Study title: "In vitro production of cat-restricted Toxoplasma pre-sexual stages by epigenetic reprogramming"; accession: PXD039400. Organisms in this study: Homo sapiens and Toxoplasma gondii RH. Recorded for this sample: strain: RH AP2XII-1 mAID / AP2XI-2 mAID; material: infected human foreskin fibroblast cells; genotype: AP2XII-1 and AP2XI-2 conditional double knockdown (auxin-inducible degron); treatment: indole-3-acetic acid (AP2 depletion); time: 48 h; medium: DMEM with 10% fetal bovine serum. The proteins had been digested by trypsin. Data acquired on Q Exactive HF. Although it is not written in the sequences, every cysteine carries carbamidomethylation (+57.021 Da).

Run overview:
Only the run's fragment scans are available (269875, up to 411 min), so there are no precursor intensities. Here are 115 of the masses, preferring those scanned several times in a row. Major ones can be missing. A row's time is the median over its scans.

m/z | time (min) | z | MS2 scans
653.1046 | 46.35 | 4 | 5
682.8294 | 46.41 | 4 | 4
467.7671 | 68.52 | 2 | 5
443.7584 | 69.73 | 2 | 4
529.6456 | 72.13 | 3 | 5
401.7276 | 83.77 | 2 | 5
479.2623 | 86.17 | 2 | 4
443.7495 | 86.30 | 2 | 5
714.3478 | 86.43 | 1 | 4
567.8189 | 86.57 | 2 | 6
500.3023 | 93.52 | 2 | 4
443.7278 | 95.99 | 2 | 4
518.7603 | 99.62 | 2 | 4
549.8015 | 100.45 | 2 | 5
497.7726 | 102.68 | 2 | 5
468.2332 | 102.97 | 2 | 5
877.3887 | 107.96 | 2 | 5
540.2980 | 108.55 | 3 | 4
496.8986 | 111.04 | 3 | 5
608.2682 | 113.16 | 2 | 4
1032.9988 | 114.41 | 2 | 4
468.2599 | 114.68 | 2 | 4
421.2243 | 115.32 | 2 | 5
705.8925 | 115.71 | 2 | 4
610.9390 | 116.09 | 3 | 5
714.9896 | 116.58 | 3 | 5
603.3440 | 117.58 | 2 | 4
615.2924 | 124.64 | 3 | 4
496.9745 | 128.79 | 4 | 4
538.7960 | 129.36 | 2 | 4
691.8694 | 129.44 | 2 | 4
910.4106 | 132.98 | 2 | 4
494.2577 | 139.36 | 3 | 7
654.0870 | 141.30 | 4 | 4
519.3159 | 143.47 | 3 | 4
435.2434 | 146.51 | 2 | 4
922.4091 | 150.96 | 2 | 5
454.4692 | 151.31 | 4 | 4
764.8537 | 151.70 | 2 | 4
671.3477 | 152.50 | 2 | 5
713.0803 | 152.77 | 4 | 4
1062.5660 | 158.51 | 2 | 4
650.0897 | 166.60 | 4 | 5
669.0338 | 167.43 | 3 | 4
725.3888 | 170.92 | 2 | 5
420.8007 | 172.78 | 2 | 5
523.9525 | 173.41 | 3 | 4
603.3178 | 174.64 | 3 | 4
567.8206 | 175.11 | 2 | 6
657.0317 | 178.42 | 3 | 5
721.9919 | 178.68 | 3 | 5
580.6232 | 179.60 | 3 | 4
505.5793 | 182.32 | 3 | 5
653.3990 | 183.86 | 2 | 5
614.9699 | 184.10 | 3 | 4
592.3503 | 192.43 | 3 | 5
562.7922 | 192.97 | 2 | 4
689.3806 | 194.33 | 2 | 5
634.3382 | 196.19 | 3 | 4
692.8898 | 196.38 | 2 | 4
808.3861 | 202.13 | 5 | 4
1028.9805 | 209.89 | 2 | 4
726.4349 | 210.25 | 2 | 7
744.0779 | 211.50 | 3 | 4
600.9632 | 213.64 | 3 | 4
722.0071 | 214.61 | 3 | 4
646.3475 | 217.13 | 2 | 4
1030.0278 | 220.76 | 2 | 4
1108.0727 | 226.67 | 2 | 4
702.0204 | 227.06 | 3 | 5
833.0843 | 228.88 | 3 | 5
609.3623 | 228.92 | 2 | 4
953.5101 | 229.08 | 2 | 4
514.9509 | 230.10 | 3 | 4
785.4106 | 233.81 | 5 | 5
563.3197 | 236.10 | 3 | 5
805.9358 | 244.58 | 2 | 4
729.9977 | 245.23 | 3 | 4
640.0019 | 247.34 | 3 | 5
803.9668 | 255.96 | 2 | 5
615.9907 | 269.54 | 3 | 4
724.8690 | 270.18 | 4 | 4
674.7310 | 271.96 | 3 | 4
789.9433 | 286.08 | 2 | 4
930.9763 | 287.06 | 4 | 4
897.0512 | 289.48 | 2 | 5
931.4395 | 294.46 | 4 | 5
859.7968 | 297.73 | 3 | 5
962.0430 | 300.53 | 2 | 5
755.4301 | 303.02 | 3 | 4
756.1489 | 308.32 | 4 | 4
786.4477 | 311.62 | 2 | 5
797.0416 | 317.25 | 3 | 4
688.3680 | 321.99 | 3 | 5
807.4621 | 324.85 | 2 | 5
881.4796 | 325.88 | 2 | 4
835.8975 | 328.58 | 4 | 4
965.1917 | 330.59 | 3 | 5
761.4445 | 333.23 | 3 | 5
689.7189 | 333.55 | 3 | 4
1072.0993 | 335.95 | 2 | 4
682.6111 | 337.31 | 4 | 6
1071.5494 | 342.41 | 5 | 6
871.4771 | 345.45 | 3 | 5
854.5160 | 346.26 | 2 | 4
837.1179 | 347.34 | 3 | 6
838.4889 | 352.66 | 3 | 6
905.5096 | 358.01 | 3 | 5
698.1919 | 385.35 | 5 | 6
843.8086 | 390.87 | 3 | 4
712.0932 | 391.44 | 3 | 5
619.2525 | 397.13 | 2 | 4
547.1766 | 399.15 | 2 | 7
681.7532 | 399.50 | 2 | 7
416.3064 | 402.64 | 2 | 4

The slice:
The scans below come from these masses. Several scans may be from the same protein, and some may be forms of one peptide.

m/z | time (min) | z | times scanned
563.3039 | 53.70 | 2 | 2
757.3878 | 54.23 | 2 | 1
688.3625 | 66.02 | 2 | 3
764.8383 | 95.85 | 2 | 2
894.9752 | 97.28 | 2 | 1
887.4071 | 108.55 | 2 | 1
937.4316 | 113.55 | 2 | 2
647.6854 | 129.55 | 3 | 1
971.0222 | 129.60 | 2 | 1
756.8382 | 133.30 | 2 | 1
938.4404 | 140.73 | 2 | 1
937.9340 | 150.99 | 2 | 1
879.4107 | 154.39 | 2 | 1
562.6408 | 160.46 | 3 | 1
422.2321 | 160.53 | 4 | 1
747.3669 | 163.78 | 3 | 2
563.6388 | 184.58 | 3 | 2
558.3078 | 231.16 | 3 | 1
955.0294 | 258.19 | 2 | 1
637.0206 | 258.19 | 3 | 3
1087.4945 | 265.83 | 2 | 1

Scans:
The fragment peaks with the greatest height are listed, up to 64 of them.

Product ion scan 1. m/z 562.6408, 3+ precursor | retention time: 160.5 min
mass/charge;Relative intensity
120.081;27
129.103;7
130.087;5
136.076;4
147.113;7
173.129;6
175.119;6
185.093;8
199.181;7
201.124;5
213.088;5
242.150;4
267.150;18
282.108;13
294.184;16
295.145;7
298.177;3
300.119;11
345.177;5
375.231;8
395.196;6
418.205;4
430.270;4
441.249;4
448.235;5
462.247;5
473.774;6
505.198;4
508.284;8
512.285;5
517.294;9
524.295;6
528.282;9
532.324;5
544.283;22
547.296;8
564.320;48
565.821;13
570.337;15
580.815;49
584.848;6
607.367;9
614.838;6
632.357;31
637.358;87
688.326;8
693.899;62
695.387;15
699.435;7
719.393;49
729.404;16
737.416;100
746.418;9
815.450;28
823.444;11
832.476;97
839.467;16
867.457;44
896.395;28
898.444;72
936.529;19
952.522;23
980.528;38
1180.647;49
Matched peaks:
147.11  y1
294.18  y2
441.25  y3
528.28  y4
867.46  y7
512.29  y8++
580.82  y9++
637.36  y10++
693.90  y11++
737.42  y12++
524.30  y13+++
213.09  b2
300.12  b3
129.10  y1-H2O
130.09  y1-NH3
282.11  b3-H2O
395.20  b4-H2O
185.09  a2
298.18  internal PSI
120.08  imm F
Leading candidate: DPSILHRPELSFFK
Probability correct: 99%
Source protein: 58 kDa phosphoprotein, putative (BN1205_022980, A0A0F7V148, Toxoplasma gondii)

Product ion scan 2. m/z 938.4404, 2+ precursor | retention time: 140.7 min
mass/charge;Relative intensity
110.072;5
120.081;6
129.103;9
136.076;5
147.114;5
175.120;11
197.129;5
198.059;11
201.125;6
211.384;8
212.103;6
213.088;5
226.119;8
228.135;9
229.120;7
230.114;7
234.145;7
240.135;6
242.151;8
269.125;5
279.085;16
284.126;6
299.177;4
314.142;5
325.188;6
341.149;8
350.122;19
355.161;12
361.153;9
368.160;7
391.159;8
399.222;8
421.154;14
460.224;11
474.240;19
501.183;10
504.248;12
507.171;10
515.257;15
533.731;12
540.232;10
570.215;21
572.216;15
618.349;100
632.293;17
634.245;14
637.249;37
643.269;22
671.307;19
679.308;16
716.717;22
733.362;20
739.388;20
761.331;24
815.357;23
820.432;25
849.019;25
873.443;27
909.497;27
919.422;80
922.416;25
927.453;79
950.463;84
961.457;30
Matched peaks:
147.11  y1
234.15  y2
618.35  y6
950.46  y9
279.09  b2
350.12  b3
421.15  b4
129.10  y1-H2O
632.29  b6-CH4SO
504.25  internal FQDI
120.08  imm F
Leading candidate: MM[Oxidation]AAFQDIMSNPSSISK isolated at M+2
Probability correct: 40%
Other candidates: M[Oxidation]MAAFQDIMSNPSSISK isolated at M+2 (prob. 30%)
The fragments leave the site open.
Source protein: 58 kDa phosphoprotein, putative (BN1205_022980, A0A0F7V148, Toxoplasma gondii), if the peptide is right

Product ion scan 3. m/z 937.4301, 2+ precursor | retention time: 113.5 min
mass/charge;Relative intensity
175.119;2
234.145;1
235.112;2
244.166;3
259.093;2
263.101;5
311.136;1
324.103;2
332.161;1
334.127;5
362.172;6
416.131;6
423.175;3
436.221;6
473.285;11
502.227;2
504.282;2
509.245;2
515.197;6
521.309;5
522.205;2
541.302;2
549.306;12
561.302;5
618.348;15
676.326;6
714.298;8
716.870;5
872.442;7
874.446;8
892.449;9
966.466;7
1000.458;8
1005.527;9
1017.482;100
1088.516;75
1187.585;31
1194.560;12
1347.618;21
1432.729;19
Matched peaks:
234.15  y2
618.35  y6
966.47  y9
1194.56  y11
334.13  b3
Leading candidate: MMAAFQDIM[Oxidation]SNPSSISK
Probability correct: 90%
Source protein: 58 kDa phosphoprotein, putative (BN1205_022980, A0A0F7V148, Toxoplasma gondii)

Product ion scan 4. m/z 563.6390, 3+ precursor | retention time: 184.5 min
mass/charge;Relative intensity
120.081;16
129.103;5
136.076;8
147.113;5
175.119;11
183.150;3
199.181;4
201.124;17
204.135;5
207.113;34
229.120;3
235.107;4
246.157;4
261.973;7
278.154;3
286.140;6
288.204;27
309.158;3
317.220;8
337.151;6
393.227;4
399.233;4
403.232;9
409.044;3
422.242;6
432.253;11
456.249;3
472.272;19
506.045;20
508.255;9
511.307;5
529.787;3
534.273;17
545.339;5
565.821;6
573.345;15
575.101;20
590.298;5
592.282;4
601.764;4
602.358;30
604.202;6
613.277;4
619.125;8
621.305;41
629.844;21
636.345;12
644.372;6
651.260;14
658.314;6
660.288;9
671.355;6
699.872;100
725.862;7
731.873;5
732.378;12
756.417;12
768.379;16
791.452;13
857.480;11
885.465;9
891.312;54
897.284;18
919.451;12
Matched peaks:
175.12  y1
246.16  y2
472.27  y8++
529.79  y9++
629.84  y11++
731.87  y13++
699.87  y13-CH4SO++
199.18  a2
Leading candidate: LLGM[Oxidation]SLDALIRDEAR
Probability correct: 90%
Source protein: C3H1-type domain-containing protein (TGRH88_017860, A0A7J6KDC5, Toxoplasma gondii)

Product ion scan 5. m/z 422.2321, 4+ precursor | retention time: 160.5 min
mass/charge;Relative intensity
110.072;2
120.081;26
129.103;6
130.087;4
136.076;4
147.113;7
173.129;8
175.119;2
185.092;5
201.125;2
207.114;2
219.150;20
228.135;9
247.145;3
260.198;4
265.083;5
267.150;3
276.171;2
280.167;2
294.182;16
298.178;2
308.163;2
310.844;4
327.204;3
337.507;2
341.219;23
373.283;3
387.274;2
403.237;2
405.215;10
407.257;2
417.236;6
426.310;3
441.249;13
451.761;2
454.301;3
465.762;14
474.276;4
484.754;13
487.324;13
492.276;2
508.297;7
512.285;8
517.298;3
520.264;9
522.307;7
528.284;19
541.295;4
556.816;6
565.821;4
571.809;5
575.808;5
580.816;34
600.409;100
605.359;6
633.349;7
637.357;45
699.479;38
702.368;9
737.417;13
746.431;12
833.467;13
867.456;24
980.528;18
The same neutral mass as scan 1, in a different charge state and at about the same time. Recurring here: that scan's y2, y3, y4, y7, y8++, y9++, y10++ and y12++.
Matched peaks:
147.11  y1
294.18  y2
441.25  y3
528.28  y4
867.46  y7
512.29  y8++
580.82  y9++
637.36  y10++
737.42  y12++
129.10  y1-H2O
130.09  y1-NH3
276.17  y2-H2O
571.81  y9-H2O++
185.09  a2
280.17  internal PSI-H2O
298.18  internal PSI
520.26  internal HRPE
110.07  imm H
120.08  imm F
Leading candidate: DPSILHRPELSFFK
Probability correct: 99%
Source protein: 58 kDa phosphoprotein, putative (BN1205_022980, A0A0F7V148, Toxoplasma gondii)

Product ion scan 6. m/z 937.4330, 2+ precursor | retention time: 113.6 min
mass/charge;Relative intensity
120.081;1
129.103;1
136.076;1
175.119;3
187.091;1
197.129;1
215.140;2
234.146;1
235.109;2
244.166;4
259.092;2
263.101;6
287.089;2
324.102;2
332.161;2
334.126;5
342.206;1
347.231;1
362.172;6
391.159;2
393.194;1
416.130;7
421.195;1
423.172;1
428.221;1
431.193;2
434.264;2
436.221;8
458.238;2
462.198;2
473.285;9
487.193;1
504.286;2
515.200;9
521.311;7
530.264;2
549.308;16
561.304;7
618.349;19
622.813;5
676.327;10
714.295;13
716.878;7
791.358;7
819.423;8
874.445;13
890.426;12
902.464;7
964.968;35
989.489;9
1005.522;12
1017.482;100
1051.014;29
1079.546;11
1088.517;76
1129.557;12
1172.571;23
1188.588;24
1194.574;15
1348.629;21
Same precursor as scan 3 and at about the same time. Recurring here: scan 3's b3, y2, y6 and y11.
Matched peaks:
234.15  y2
347.23  y3
434.26  y4
618.35  y6
819.42  y8
1079.55  y10
1194.57  y11
334.13  b3
129.10  y1-H2O
902.46  y9-CH4SO
120.08  imm F
Leading candidate: MMAAFQDIM[Oxidation]SNPSSISK
Probability correct: 90%
Source protein: 58 kDa phosphoprotein, putative (BN1205_022980, A0A0F7V148, Toxoplasma gondii)

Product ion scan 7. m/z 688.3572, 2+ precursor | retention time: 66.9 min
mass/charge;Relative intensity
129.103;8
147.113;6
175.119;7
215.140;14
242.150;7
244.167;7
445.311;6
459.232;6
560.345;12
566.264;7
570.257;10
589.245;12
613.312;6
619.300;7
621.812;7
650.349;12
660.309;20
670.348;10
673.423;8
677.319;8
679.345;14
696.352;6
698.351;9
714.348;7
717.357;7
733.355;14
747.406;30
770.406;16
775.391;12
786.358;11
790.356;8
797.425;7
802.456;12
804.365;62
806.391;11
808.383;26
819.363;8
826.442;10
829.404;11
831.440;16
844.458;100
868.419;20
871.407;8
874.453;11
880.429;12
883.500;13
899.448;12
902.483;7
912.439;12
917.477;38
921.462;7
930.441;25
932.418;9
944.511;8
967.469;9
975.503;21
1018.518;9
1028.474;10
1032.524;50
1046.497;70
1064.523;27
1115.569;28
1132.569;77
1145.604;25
Matched peaks:
147.11  y1
445.31  y4
560.35  y5
673.42  y6
802.46  y7
917.48  y8
1032.52  y9
129.10  y1-H2O
1115.57  y10-H2O
215.14  a2
679.35  p-H2O++
Leading candidate: ELTDDELDKLGK
Probability correct: 90%
Source protein: 58 kDa phosphoprotein, putative (BN1205_022980, A0A0F7V148, Toxoplasma gondii)

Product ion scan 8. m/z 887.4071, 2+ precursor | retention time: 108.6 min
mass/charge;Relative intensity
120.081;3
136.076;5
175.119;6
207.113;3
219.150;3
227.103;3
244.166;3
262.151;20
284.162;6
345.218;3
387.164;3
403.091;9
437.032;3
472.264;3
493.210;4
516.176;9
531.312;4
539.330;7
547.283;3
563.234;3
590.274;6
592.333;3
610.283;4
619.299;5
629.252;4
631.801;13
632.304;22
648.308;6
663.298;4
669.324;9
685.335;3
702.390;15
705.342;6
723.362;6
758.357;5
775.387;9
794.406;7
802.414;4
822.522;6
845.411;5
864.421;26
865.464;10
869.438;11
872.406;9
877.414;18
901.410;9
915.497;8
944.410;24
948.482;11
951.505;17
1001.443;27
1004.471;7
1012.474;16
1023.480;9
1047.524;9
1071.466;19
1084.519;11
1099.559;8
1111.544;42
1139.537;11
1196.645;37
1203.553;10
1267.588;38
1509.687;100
Matched peaks:
592.33  y6
723.36  y7
794.41  y8
1012.47  y10
1111.54  y11
669.32  y13++
948.48  y10-CH4SO
207.11  a2
136.08  imm Y
Leading candidate: YASDPEVM[Oxidation]AAMGSLTSK
Probability correct: 90%
Source protein: 58 kDa phosphoprotein, putative (BN1205_022980, A0A0F7V148, Toxoplasma gondii)

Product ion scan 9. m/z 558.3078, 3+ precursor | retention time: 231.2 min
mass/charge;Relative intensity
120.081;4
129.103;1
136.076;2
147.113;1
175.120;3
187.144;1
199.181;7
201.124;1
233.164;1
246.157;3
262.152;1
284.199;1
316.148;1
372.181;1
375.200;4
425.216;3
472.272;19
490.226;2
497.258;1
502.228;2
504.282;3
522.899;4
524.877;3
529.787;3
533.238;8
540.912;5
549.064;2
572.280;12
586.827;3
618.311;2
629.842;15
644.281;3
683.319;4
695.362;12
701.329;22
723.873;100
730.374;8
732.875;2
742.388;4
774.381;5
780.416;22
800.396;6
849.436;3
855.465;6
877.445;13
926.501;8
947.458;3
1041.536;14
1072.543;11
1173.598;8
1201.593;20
Against scan 4, this peptide measures about 15.99 Da lighter. Recurring here: that scan's y1, y2, y8++, y9++ and y11++. Shifted by that mass, divided by the ion's charge: scan 4's y13++ to 723.87.
Matched peaks:
175.12  y1
246.16  y2
375.20  y3
490.23  y4
472.27  y8++
529.79  y9++
629.84  y11++
695.36  y12++
723.87  y13++
780.42  y14++
284.20  b3
742.39  y6-NH3
855.47  y7-NH3
926.50  y8-NH3
1041.54  y9-NH3
199.18  a2
201.12  internal SL
Leading candidate: LLGMSLDALIRDEAR
Probability correct: 99%
Source protein: C3H1-type domain-containing protein (TGRH88_017860, A0A7J6KDC5, Toxoplasma gondii)

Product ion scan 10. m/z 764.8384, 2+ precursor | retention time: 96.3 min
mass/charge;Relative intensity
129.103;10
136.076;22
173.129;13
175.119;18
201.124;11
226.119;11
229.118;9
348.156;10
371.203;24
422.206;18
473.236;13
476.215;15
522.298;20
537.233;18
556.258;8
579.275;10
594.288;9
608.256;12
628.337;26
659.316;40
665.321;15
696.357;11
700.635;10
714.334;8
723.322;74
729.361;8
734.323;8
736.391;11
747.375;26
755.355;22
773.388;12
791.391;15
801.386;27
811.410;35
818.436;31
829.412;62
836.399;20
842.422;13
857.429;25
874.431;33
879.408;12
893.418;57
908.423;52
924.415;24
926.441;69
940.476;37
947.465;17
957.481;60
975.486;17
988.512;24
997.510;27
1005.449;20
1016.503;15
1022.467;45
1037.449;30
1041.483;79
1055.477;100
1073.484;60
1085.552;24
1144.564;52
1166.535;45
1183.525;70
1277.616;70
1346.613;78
Matched peaks:
422.21  y3
537.23  y4
836.40  y6
893.42  y7
1022.47  y8
229.12  b2
129.10  y1-H2O
473.24  y4-CH4SO
659.32  y5-CH4SO
1073.48  y9-CH4SO
201.12  a2
136.08  imm Y
Leading candidate: IDYDEGLWDM[Oxidation]QK
Probability correct: 99%
Source protein: 58 kDa phosphoprotein, putative (BN1205_022980, A0A0F7V148, Toxoplasma gondii)

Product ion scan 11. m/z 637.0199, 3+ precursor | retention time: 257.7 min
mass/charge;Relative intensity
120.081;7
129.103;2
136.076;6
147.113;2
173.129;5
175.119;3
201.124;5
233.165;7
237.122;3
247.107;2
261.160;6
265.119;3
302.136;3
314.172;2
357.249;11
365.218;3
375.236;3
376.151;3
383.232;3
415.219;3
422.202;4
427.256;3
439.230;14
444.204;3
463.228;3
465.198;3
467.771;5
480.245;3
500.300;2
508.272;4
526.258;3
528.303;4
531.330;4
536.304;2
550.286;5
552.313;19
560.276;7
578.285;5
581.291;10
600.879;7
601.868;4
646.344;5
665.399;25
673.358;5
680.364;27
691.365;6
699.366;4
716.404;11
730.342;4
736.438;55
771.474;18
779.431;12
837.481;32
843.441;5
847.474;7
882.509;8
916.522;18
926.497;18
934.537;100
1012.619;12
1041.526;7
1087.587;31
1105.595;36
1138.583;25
Matched peaks:
175.12  y1
439.23  y3
552.31  y4
665.40  y5
736.44  y6
837.48  y7
934.54  y8
467.77  y8++
1105.60  y10
265.12  b2
465.20  b4
578.29  b5
691.37  b6
422.20  y3-NH3
916.52  y8-H2O
1087.59  y10-H2O
247.11  b2-H2O
376.15  b3-H2O
560.28  b5-H2O
673.36  b6-H2O
237.12  a2
550.29  a5
302.14  internal TEA
314.17  internal EAL
415.22  internal TEAL
427.26  internal EALL
136.08  imm Y
Leading candidate: YTEALLIGNPTALLYTR
Probability correct: 99%
Source protein: 58 kDa phosphoprotein, putative (BN1205_022980, A0A0F7V148, Toxoplasma gondii)

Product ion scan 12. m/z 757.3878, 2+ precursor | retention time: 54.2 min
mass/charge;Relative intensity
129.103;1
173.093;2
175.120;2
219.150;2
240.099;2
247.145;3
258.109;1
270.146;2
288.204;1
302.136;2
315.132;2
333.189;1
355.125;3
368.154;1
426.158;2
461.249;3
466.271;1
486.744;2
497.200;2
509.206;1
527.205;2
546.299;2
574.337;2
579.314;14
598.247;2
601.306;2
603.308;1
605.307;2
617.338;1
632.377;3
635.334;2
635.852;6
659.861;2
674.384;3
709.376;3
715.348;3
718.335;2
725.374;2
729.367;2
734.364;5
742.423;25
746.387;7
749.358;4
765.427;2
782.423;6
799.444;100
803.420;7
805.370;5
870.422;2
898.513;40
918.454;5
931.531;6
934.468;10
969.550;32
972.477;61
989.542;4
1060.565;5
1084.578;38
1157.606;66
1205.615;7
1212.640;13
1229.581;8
Matched peaks:
175.12  y1
333.19  y3
461.25  y4
574.34  y5
742.42  y7
799.44  y8
898.51  y9
969.55  y10
1084.58  y11
1212.64  y12
173.09  b2
302.14  b3
782.42  y8-NH3
598.25  b6-H2O
240.10  internal EQ-H2O
258.11  internal EQ
315.13  internal QDA
Leading candidate: TAEQDAVGPALQASR
Probability correct: 99%
Source protein: C3H1-type domain-containing protein (TGRH88_017860, A0A7J6KDC5, Toxoplasma gondii)

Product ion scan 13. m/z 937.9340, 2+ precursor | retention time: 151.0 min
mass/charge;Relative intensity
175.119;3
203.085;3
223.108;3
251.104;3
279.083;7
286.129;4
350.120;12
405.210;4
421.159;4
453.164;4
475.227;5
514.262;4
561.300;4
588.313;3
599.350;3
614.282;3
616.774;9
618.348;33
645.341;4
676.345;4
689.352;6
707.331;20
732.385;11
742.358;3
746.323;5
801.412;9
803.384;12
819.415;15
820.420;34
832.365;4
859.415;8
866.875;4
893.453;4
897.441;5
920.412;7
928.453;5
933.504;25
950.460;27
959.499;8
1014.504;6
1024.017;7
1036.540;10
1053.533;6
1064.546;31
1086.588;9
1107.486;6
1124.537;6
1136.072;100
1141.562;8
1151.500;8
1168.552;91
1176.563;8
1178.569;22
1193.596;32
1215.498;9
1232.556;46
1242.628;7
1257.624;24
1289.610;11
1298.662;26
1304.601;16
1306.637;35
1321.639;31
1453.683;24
Matched peaks:
618.35  y6
732.39  y7
819.42  y8
950.46  y9
1178.57  y11
1306.64  y12
1453.68  y13
279.08  b2
350.12  b3
421.16  b4
801.41  y8-H2O
1289.61  y12-NH3
820.42  y8 13C
Leading candidate: MM[Oxidation]AAFQDIMSNPSSISK isolated at M+1
Probability correct: 60%
Other candidates: M[Oxidation]MAAFQDIMSNPSSISK isolated at M+1 (prob. 35%)
The fragments leave the site open.
Source protein: 58 kDa phosphoprotein, putative (BN1205_022980, A0A0F7V148, Toxoplasma gondii)

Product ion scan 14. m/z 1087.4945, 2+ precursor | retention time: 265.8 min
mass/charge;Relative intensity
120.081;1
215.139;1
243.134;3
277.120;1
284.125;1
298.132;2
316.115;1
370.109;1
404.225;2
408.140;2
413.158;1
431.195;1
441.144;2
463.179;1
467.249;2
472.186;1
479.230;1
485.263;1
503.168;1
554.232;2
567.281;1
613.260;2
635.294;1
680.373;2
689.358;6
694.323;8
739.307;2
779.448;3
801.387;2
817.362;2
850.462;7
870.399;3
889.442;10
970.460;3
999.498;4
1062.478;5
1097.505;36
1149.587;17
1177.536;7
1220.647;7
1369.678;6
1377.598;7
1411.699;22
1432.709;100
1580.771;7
Matched peaks:
479.23  y4
694.32  y6
970.46  y8
1377.60  y11
243.13  b2
485.26  b4
467.25  b4-H2O
215.14  a2
120.08  imm F
Leading candidate: ELIEYFYDEYLSQNMSK isolated at M+2
Probability correct: 85%
Source protein: C3H1-type domain-containing protein (TGRH88_017860, A0A7J6KDC5, Toxoplasma gondii)

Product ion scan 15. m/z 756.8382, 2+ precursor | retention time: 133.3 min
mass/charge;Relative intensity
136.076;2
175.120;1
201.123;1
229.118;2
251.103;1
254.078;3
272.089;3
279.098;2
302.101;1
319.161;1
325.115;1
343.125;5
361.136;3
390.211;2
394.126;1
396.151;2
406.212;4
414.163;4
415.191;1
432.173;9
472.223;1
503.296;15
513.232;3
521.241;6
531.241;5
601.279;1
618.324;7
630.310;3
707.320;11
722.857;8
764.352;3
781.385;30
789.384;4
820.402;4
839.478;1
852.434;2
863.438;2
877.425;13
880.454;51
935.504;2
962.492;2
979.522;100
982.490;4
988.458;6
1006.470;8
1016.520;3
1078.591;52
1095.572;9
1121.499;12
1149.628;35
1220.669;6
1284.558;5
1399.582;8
Compared with scan 10, this peptide measures about 16.00 Da lighter. Recurring here: scan 10's b2. Moved by the same mass: that scan's y3 to 406.21, y4 to 521.24, y6 to 820.40, y7 to 877.43, y8 to 1006.47.
Matched peaks:
406.21  y3
521.24  y4
707.32  y5
820.40  y6
877.43  y7
1006.47  y8
1121.50  y9
1284.56  y10
1399.58  y11
229.12  b2
988.46  y8-H2O
201.12  a2
136.08  imm Y
Leading candidate: IDYDEGLWDMQK
Probability correct: 99%
Source protein: 58 kDa phosphoprotein, putative (BN1205_022980, A0A0F7V148, Toxoplasma gondii)
Probable co-eluting peptide: DSSAAVVVYDITNR [z=2] - y1 175.12, b4 361.14, y3 390.21, b5 432.17, y4 503.30, b6 531.24, y5 618.32, b7 630.31, y6 781.39, y7 880.45, y8 979.52, y9 1078.59, y10 1149.63, y11 1220.67

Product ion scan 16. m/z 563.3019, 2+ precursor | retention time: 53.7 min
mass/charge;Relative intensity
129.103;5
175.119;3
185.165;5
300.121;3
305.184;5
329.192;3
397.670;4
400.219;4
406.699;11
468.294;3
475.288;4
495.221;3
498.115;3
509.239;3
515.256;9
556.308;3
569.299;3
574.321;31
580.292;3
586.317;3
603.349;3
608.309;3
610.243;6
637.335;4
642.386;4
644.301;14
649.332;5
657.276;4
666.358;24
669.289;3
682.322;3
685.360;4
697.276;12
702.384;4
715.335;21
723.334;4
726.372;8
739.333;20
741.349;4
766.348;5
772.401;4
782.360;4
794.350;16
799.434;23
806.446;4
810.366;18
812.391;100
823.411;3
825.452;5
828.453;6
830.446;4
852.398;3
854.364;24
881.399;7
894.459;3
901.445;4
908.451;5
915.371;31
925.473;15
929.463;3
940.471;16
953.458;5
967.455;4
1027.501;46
Matched peaks:
175.12  y1
329.19  y3
515.26  y5
644.30  y6
715.34  y7
812.39  y8
406.70  y8++
925.47  y9
908.45  y9-NH3
Leading candidate: VTLPAEGEGPR
Probability correct: 99%
Source protein: C3H1-type domain-containing protein (TGRH88_017860, A0A7J6KDC5, Toxoplasma gondii)

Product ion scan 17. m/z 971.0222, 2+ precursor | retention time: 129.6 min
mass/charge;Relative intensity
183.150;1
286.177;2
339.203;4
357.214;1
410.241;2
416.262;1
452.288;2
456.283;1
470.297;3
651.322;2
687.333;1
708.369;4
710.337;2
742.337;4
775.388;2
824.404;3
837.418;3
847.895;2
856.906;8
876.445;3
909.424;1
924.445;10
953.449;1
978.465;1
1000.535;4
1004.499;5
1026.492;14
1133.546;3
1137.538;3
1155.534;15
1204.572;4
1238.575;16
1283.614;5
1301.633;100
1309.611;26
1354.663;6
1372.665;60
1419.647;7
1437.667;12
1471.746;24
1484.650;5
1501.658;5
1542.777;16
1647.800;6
Matched peaks:
775.39  y7
876.45  y8
1004.50  y9
1133.55  y10
1204.57  y11
1301.63  y12
651.32  y12++
1372.67  y13
1471.75  y14
1542.78  y15
286.18  b3
470.30  b5
687.33  y6-NH3
1283.61  y12-H2O
1354.66  y13-H2O
452.29  b5-H2O
339.20  internal AVAP
Leading candidate: TALLAVAPAEQTAETVEAR
Probability correct: 99%
Source protein: C3H1-type domain-containing protein (TGRH88_017860, A0A7J6KDC5, Toxoplasma gondii)

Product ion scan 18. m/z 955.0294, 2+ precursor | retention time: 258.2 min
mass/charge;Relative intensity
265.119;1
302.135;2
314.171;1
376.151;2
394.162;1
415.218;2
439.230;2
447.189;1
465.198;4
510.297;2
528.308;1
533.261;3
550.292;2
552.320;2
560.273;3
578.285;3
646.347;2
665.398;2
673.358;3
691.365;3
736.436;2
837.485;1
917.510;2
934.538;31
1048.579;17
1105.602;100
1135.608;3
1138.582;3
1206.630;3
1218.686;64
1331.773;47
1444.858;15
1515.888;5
Same neutral mass as scan 11, in a different charge state. Shared peaks include that scan's b6, y3, y4, y5, y6, y7, y8 and y10.
Matched peaks:
439.23  y3
552.32  y4
665.40  y5
736.44  y6
837.49  y7
934.54  y8
1048.58  y9
1105.60  y10
1218.69  y11
1331.77  y12
1444.86  y13
1515.89  y14
265.12  b2
394.16  b3
465.20  b4
578.29  b5
691.37  b6
917.51  y8-NH3
376.15  b3-H2O
447.19  b4-H2O
560.27  b5-H2O
673.36  b6-H2O
302.14  internal TEA
314.17  internal EAL
415.22  internal TEAL
Leading candidate: YTEALLIGNPTALLYTR
Probability correct: 99%
Source protein: 58 kDa phosphoprotein, putative (BN1205_022980, A0A0F7V148, Toxoplasma gondii)

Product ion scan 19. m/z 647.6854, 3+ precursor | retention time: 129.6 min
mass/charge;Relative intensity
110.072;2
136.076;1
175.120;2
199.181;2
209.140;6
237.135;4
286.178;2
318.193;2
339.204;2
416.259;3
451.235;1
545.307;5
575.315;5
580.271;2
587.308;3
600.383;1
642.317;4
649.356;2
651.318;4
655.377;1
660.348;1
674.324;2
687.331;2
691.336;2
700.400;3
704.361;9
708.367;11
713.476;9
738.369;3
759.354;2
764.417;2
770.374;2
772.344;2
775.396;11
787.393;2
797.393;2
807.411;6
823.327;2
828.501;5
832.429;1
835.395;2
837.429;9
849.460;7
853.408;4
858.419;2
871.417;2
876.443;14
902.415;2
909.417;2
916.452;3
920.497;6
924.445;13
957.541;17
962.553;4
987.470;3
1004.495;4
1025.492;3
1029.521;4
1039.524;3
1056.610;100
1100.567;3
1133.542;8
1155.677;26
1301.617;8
Same neutral mass as scan 17, at another charge and at about the same time. Shared peaks include that scan's b3, y7, y8, y9, y10, y12 and y12++.
Matched peaks:
175.12  y1
575.32  y5
704.36  y6
775.40  y7
876.44  y8
1004.50  y9
1133.54  y10
1301.62  y12
651.32  y12++
920.50  y18++
286.18  b3
687.33  y6-NH3
858.42  y8-H2O
987.47  y9-NH3
642.32  y12-H2O++
339.20  internal AVAP
Leading candidate: TALLAVAPAEQTAETVEAR
Probability correct: 99%
Source protein: C3H1-type domain-containing protein (TGRH88_017860, A0A7J6KDC5, Toxoplasma gondii)
Probable co-eluting peptide: HVVEDLIAQIR [z=2] - b2 237.14, y3 416.26, b5 580.27, y5 600.38, y8 957.54, y9 1056.61, y10 1155.68

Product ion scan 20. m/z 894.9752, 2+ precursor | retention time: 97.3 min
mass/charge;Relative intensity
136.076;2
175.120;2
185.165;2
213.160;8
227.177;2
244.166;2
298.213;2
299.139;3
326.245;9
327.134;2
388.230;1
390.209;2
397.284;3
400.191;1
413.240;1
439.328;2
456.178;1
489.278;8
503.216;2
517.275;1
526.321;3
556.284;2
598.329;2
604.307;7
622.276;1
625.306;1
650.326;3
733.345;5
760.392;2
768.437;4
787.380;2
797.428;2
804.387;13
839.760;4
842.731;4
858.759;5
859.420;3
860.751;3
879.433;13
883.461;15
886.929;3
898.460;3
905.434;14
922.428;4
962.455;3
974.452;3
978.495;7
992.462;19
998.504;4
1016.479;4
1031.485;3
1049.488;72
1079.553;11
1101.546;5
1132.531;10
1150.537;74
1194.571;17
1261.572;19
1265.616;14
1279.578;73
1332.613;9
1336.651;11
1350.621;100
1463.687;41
Matched peaks:
175.12  y1
390.21  y3
489.28  y4
604.31  y5
733.35  y6
804.39  y7
905.43  y8
992.46  y9
1049.49  y10
1150.54  y11
1279.58  y12
1350.62  y13
1463.69  y14
213.16  b2
326.25  b3
439.33  b4
974.45  y9-H2O
1031.49  y10-H2O
1132.53  y11-H2O
1261.57  y12-H2O
1332.61  y13-H2O
185.17  a2
227.18  internal IL
298.21  internal ILA
397.28  internal VILA
Leading candidate: IVILAETGSTAEDVTNR
Probability correct: 99%
Source protein: C3H1-type domain-containing protein (TGRH88_017860, A0A7J6KDC5, Toxoplasma gondii)

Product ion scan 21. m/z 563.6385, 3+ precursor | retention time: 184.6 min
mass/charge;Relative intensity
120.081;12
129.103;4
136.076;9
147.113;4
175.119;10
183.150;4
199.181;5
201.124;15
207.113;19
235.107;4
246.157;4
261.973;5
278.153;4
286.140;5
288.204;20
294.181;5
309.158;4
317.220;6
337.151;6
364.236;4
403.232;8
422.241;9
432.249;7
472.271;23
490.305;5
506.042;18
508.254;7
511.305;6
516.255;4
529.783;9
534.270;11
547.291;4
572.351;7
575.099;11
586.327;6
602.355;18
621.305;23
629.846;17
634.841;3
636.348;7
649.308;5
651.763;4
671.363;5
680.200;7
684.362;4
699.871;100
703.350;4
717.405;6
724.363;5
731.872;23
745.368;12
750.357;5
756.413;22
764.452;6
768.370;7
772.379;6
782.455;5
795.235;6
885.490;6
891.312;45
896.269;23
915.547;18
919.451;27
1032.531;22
Same precursor as scan 4 and at about the same time. The peaks in common include scan 4's y1, y2, y8++, y9++, y11++ and y13++.
Matched peaks:
175.12  y1
246.16  y2
472.27  y8++
529.78  y9++
586.33  y10++
629.85  y11++
731.87  y13++
699.87  y13-CH4SO++
199.18  a2
Leading candidate: LLGM[Oxidation]SLDALIRDEAR
Probability correct: 90%
Source protein: C3H1-type domain-containing protein (TGRH88_017860, A0A7J6KDC5, Toxoplasma gondii)

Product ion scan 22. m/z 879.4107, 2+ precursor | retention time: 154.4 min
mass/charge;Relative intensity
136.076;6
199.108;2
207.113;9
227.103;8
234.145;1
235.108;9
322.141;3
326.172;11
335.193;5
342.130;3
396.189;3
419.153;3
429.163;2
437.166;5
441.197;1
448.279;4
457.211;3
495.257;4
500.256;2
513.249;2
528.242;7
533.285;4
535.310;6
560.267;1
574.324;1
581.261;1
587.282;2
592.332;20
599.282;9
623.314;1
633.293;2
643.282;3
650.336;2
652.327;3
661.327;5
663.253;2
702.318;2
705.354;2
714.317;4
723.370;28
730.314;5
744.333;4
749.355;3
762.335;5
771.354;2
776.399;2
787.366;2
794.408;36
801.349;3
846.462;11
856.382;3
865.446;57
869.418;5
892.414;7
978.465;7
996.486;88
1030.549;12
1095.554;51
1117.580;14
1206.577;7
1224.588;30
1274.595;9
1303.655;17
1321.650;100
Relative to scan 8, the neutral mass is about 15.99 Da lighter. Shared peaks include that scan's y6, y7 and y8. Moved by the same mass, divided by the ion's charge: scan 8's y10 to 996.49, y11 to 1095.55, y13++ to 661.33.
Matched peaks:
234.15  y2
335.19  y3
448.28  y4
535.31  y5
592.33  y6
723.37  y7
794.41  y8
865.45  y9
996.49  y10
1095.55  y11
1224.59  y12
1321.65  y13
661.33  y13++
235.11  b2
322.14  b3
437.17  b4
762.34  b7
574.32  y6-H2O
705.35  y7-H2O
776.40  y8-H2O
978.47  y10-H2O
1206.58  y12-H2O
652.33  y13-H2O++
419.15  b4-H2O
207.11  a2
199.11  internal PE-CO
227.10  internal PE
326.17  internal PEV
342.13  internal DPE
429.16  internal SDPE
441.20  internal DPEV
457.21  internal PEVM
136.08  imm Y
Leading candidate: YASDPEVMAAMGSLTSK
Probability correct: 99%
Source protein: 58 kDa phosphoprotein, putative (BN1205_022980, A0A0F7V148, Toxoplasma gondii)

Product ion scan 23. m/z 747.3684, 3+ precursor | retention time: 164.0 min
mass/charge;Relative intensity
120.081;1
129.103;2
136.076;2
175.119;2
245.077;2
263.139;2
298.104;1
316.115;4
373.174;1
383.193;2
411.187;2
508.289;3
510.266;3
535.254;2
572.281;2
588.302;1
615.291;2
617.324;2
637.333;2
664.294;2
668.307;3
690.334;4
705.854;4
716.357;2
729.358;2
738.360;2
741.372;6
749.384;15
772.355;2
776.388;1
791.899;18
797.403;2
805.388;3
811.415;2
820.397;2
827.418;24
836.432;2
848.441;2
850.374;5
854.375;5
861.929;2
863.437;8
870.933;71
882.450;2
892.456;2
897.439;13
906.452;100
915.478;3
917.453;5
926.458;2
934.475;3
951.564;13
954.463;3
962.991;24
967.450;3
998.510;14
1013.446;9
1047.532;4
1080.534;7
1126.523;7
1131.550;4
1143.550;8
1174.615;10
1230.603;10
Matched peaks:
175.12  y1
508.29  y4
637.33  y5
863.44  y7
510.27  y8++
705.85  y11++
741.37  y12++
791.90  y13++
827.42  y14++
870.93  y15++
906.45  y16++
962.99  y17++
998.51  y18++
245.08  b2
316.12  b3
1131.55  y9-NH3
1230.60  y10-NH3
861.93  y15-H2O++
897.44  y16-H2O++
298.10  b3-H2O
411.19  b4-H2O
729.36  b14-NH3++
263.14  internal YV
136.08  imm Y
Leading candidate: EDALASATAYVERPEEYGLR
Probability correct: 99%
Source protein: C3H1-type domain-containing protein (TGRH88_017860, A0A7J6KDC5, Toxoplasma gondii)

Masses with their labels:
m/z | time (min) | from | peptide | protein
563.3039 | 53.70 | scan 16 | VTLPAEGEGPR | C3H1-type domain-containing protein (A0A7J6KDC5)
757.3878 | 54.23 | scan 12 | TAEQDAVGPALQASR | C3H1-type domain-containing protein (A0A7J6KDC5)
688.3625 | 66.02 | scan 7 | ELTDDELDKLGK | 58 kDa phosphoprotein, putative (A0A0F7V148)
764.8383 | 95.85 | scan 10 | IDYDEGLWDM[Oxidation]QK | 58 kDa phosphoprotein, putative (A0A0F7V148)
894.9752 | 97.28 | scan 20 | IVILAETGSTAEDVTNR | C3H1-type domain-containing protein (A0A7J6KDC5)
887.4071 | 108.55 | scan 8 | YASDPEVM[Oxidation]AAMGSLTSK | 58 kDa phosphoprotein, putative (A0A0F7V148)
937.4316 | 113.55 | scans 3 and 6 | MMAAFQDIM[Oxidation]SNPSSISK | 58 kDa phosphoprotein, putative (A0A0F7V148)
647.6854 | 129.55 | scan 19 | TALLAVAPAEQTAETVEAR | C3H1-type domain-containing protein (A0A7J6KDC5)
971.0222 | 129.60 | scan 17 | TALLAVAPAEQTAETVEAR | C3H1-type domain-containing protein (A0A7J6KDC5)
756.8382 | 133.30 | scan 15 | IDYDEGLWDMQK | 58 kDa phosphoprotein, putative (A0A0F7V148)
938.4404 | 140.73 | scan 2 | MM[Oxidation]AAFQDIMSNPSSISK isolated at M+2 (only a guess) | 58 kDa phosphoprotein, putative (A0A0F7V148), if the peptide is right
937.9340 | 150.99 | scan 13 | MM[Oxidation]AAFQDIMSNPSSISK isolated at M+1 (site uncertain) | 58 kDa phosphoprotein, putative (A0A0F7V148)
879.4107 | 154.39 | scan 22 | YASDPEVMAAMGSLTSK | 58 kDa phosphoprotein, putative (A0A0F7V148)
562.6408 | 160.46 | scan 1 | DPSILHRPELSFFK | 58 kDa phosphoprotein, putative (A0A0F7V148)
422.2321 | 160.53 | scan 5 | DPSILHRPELSFFK | 58 kDa phosphoprotein, putative (A0A0F7V148)
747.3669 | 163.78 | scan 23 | EDALASATAYVERPEEYGLR | C3H1-type domain-containing protein (A0A7J6KDC5)
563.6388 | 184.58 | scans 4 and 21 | LLGM[Oxidation]SLDALIRDEAR | C3H1-type domain-containing protein (A0A7J6KDC5)
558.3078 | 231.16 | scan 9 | LLGMSLDALIRDEAR | C3H1-type domain-containing protein (A0A7J6KDC5)
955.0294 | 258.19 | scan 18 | YTEALLIGNPTALLYTR | 58 kDa phosphoprotein, putative (A0A0F7V148)
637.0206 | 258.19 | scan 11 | YTEALLIGNPTALLYTR | 58 kDa phosphoprotein, putative (A0A0F7V148)
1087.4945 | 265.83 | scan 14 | ELIEYFYDEYLSQNMSK isolated at M+2 | C3H1-type domain-containing protein (A0A7J6KDC5)

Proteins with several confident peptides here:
- Scans 1, 3, 5, 6, 7, 8, 10, 11, 13, 15, 18 and 22: 6 peptides of 58 kDa phosphoprotein, putative (BN1205_022980, A0A0F7V148, Toxoplasma gondii). These scans cover residues 22-35, 109-120, 141-157, 215-226 and 392-425 of its 441 residues. Scan 2 may belong here too.
- Scans 4, 9, 12, 14, 16, 17, 19, 20, 21 and 23: 7 peptides of C3H1-type domain-containing protein (TGRH88_017860, A0A7J6KDC5, Toxoplasma gondii). These scans cover residues 61-79, 83-97, 539-549, 571-585, 759-775 and 1362-1398 of its 1403 residues.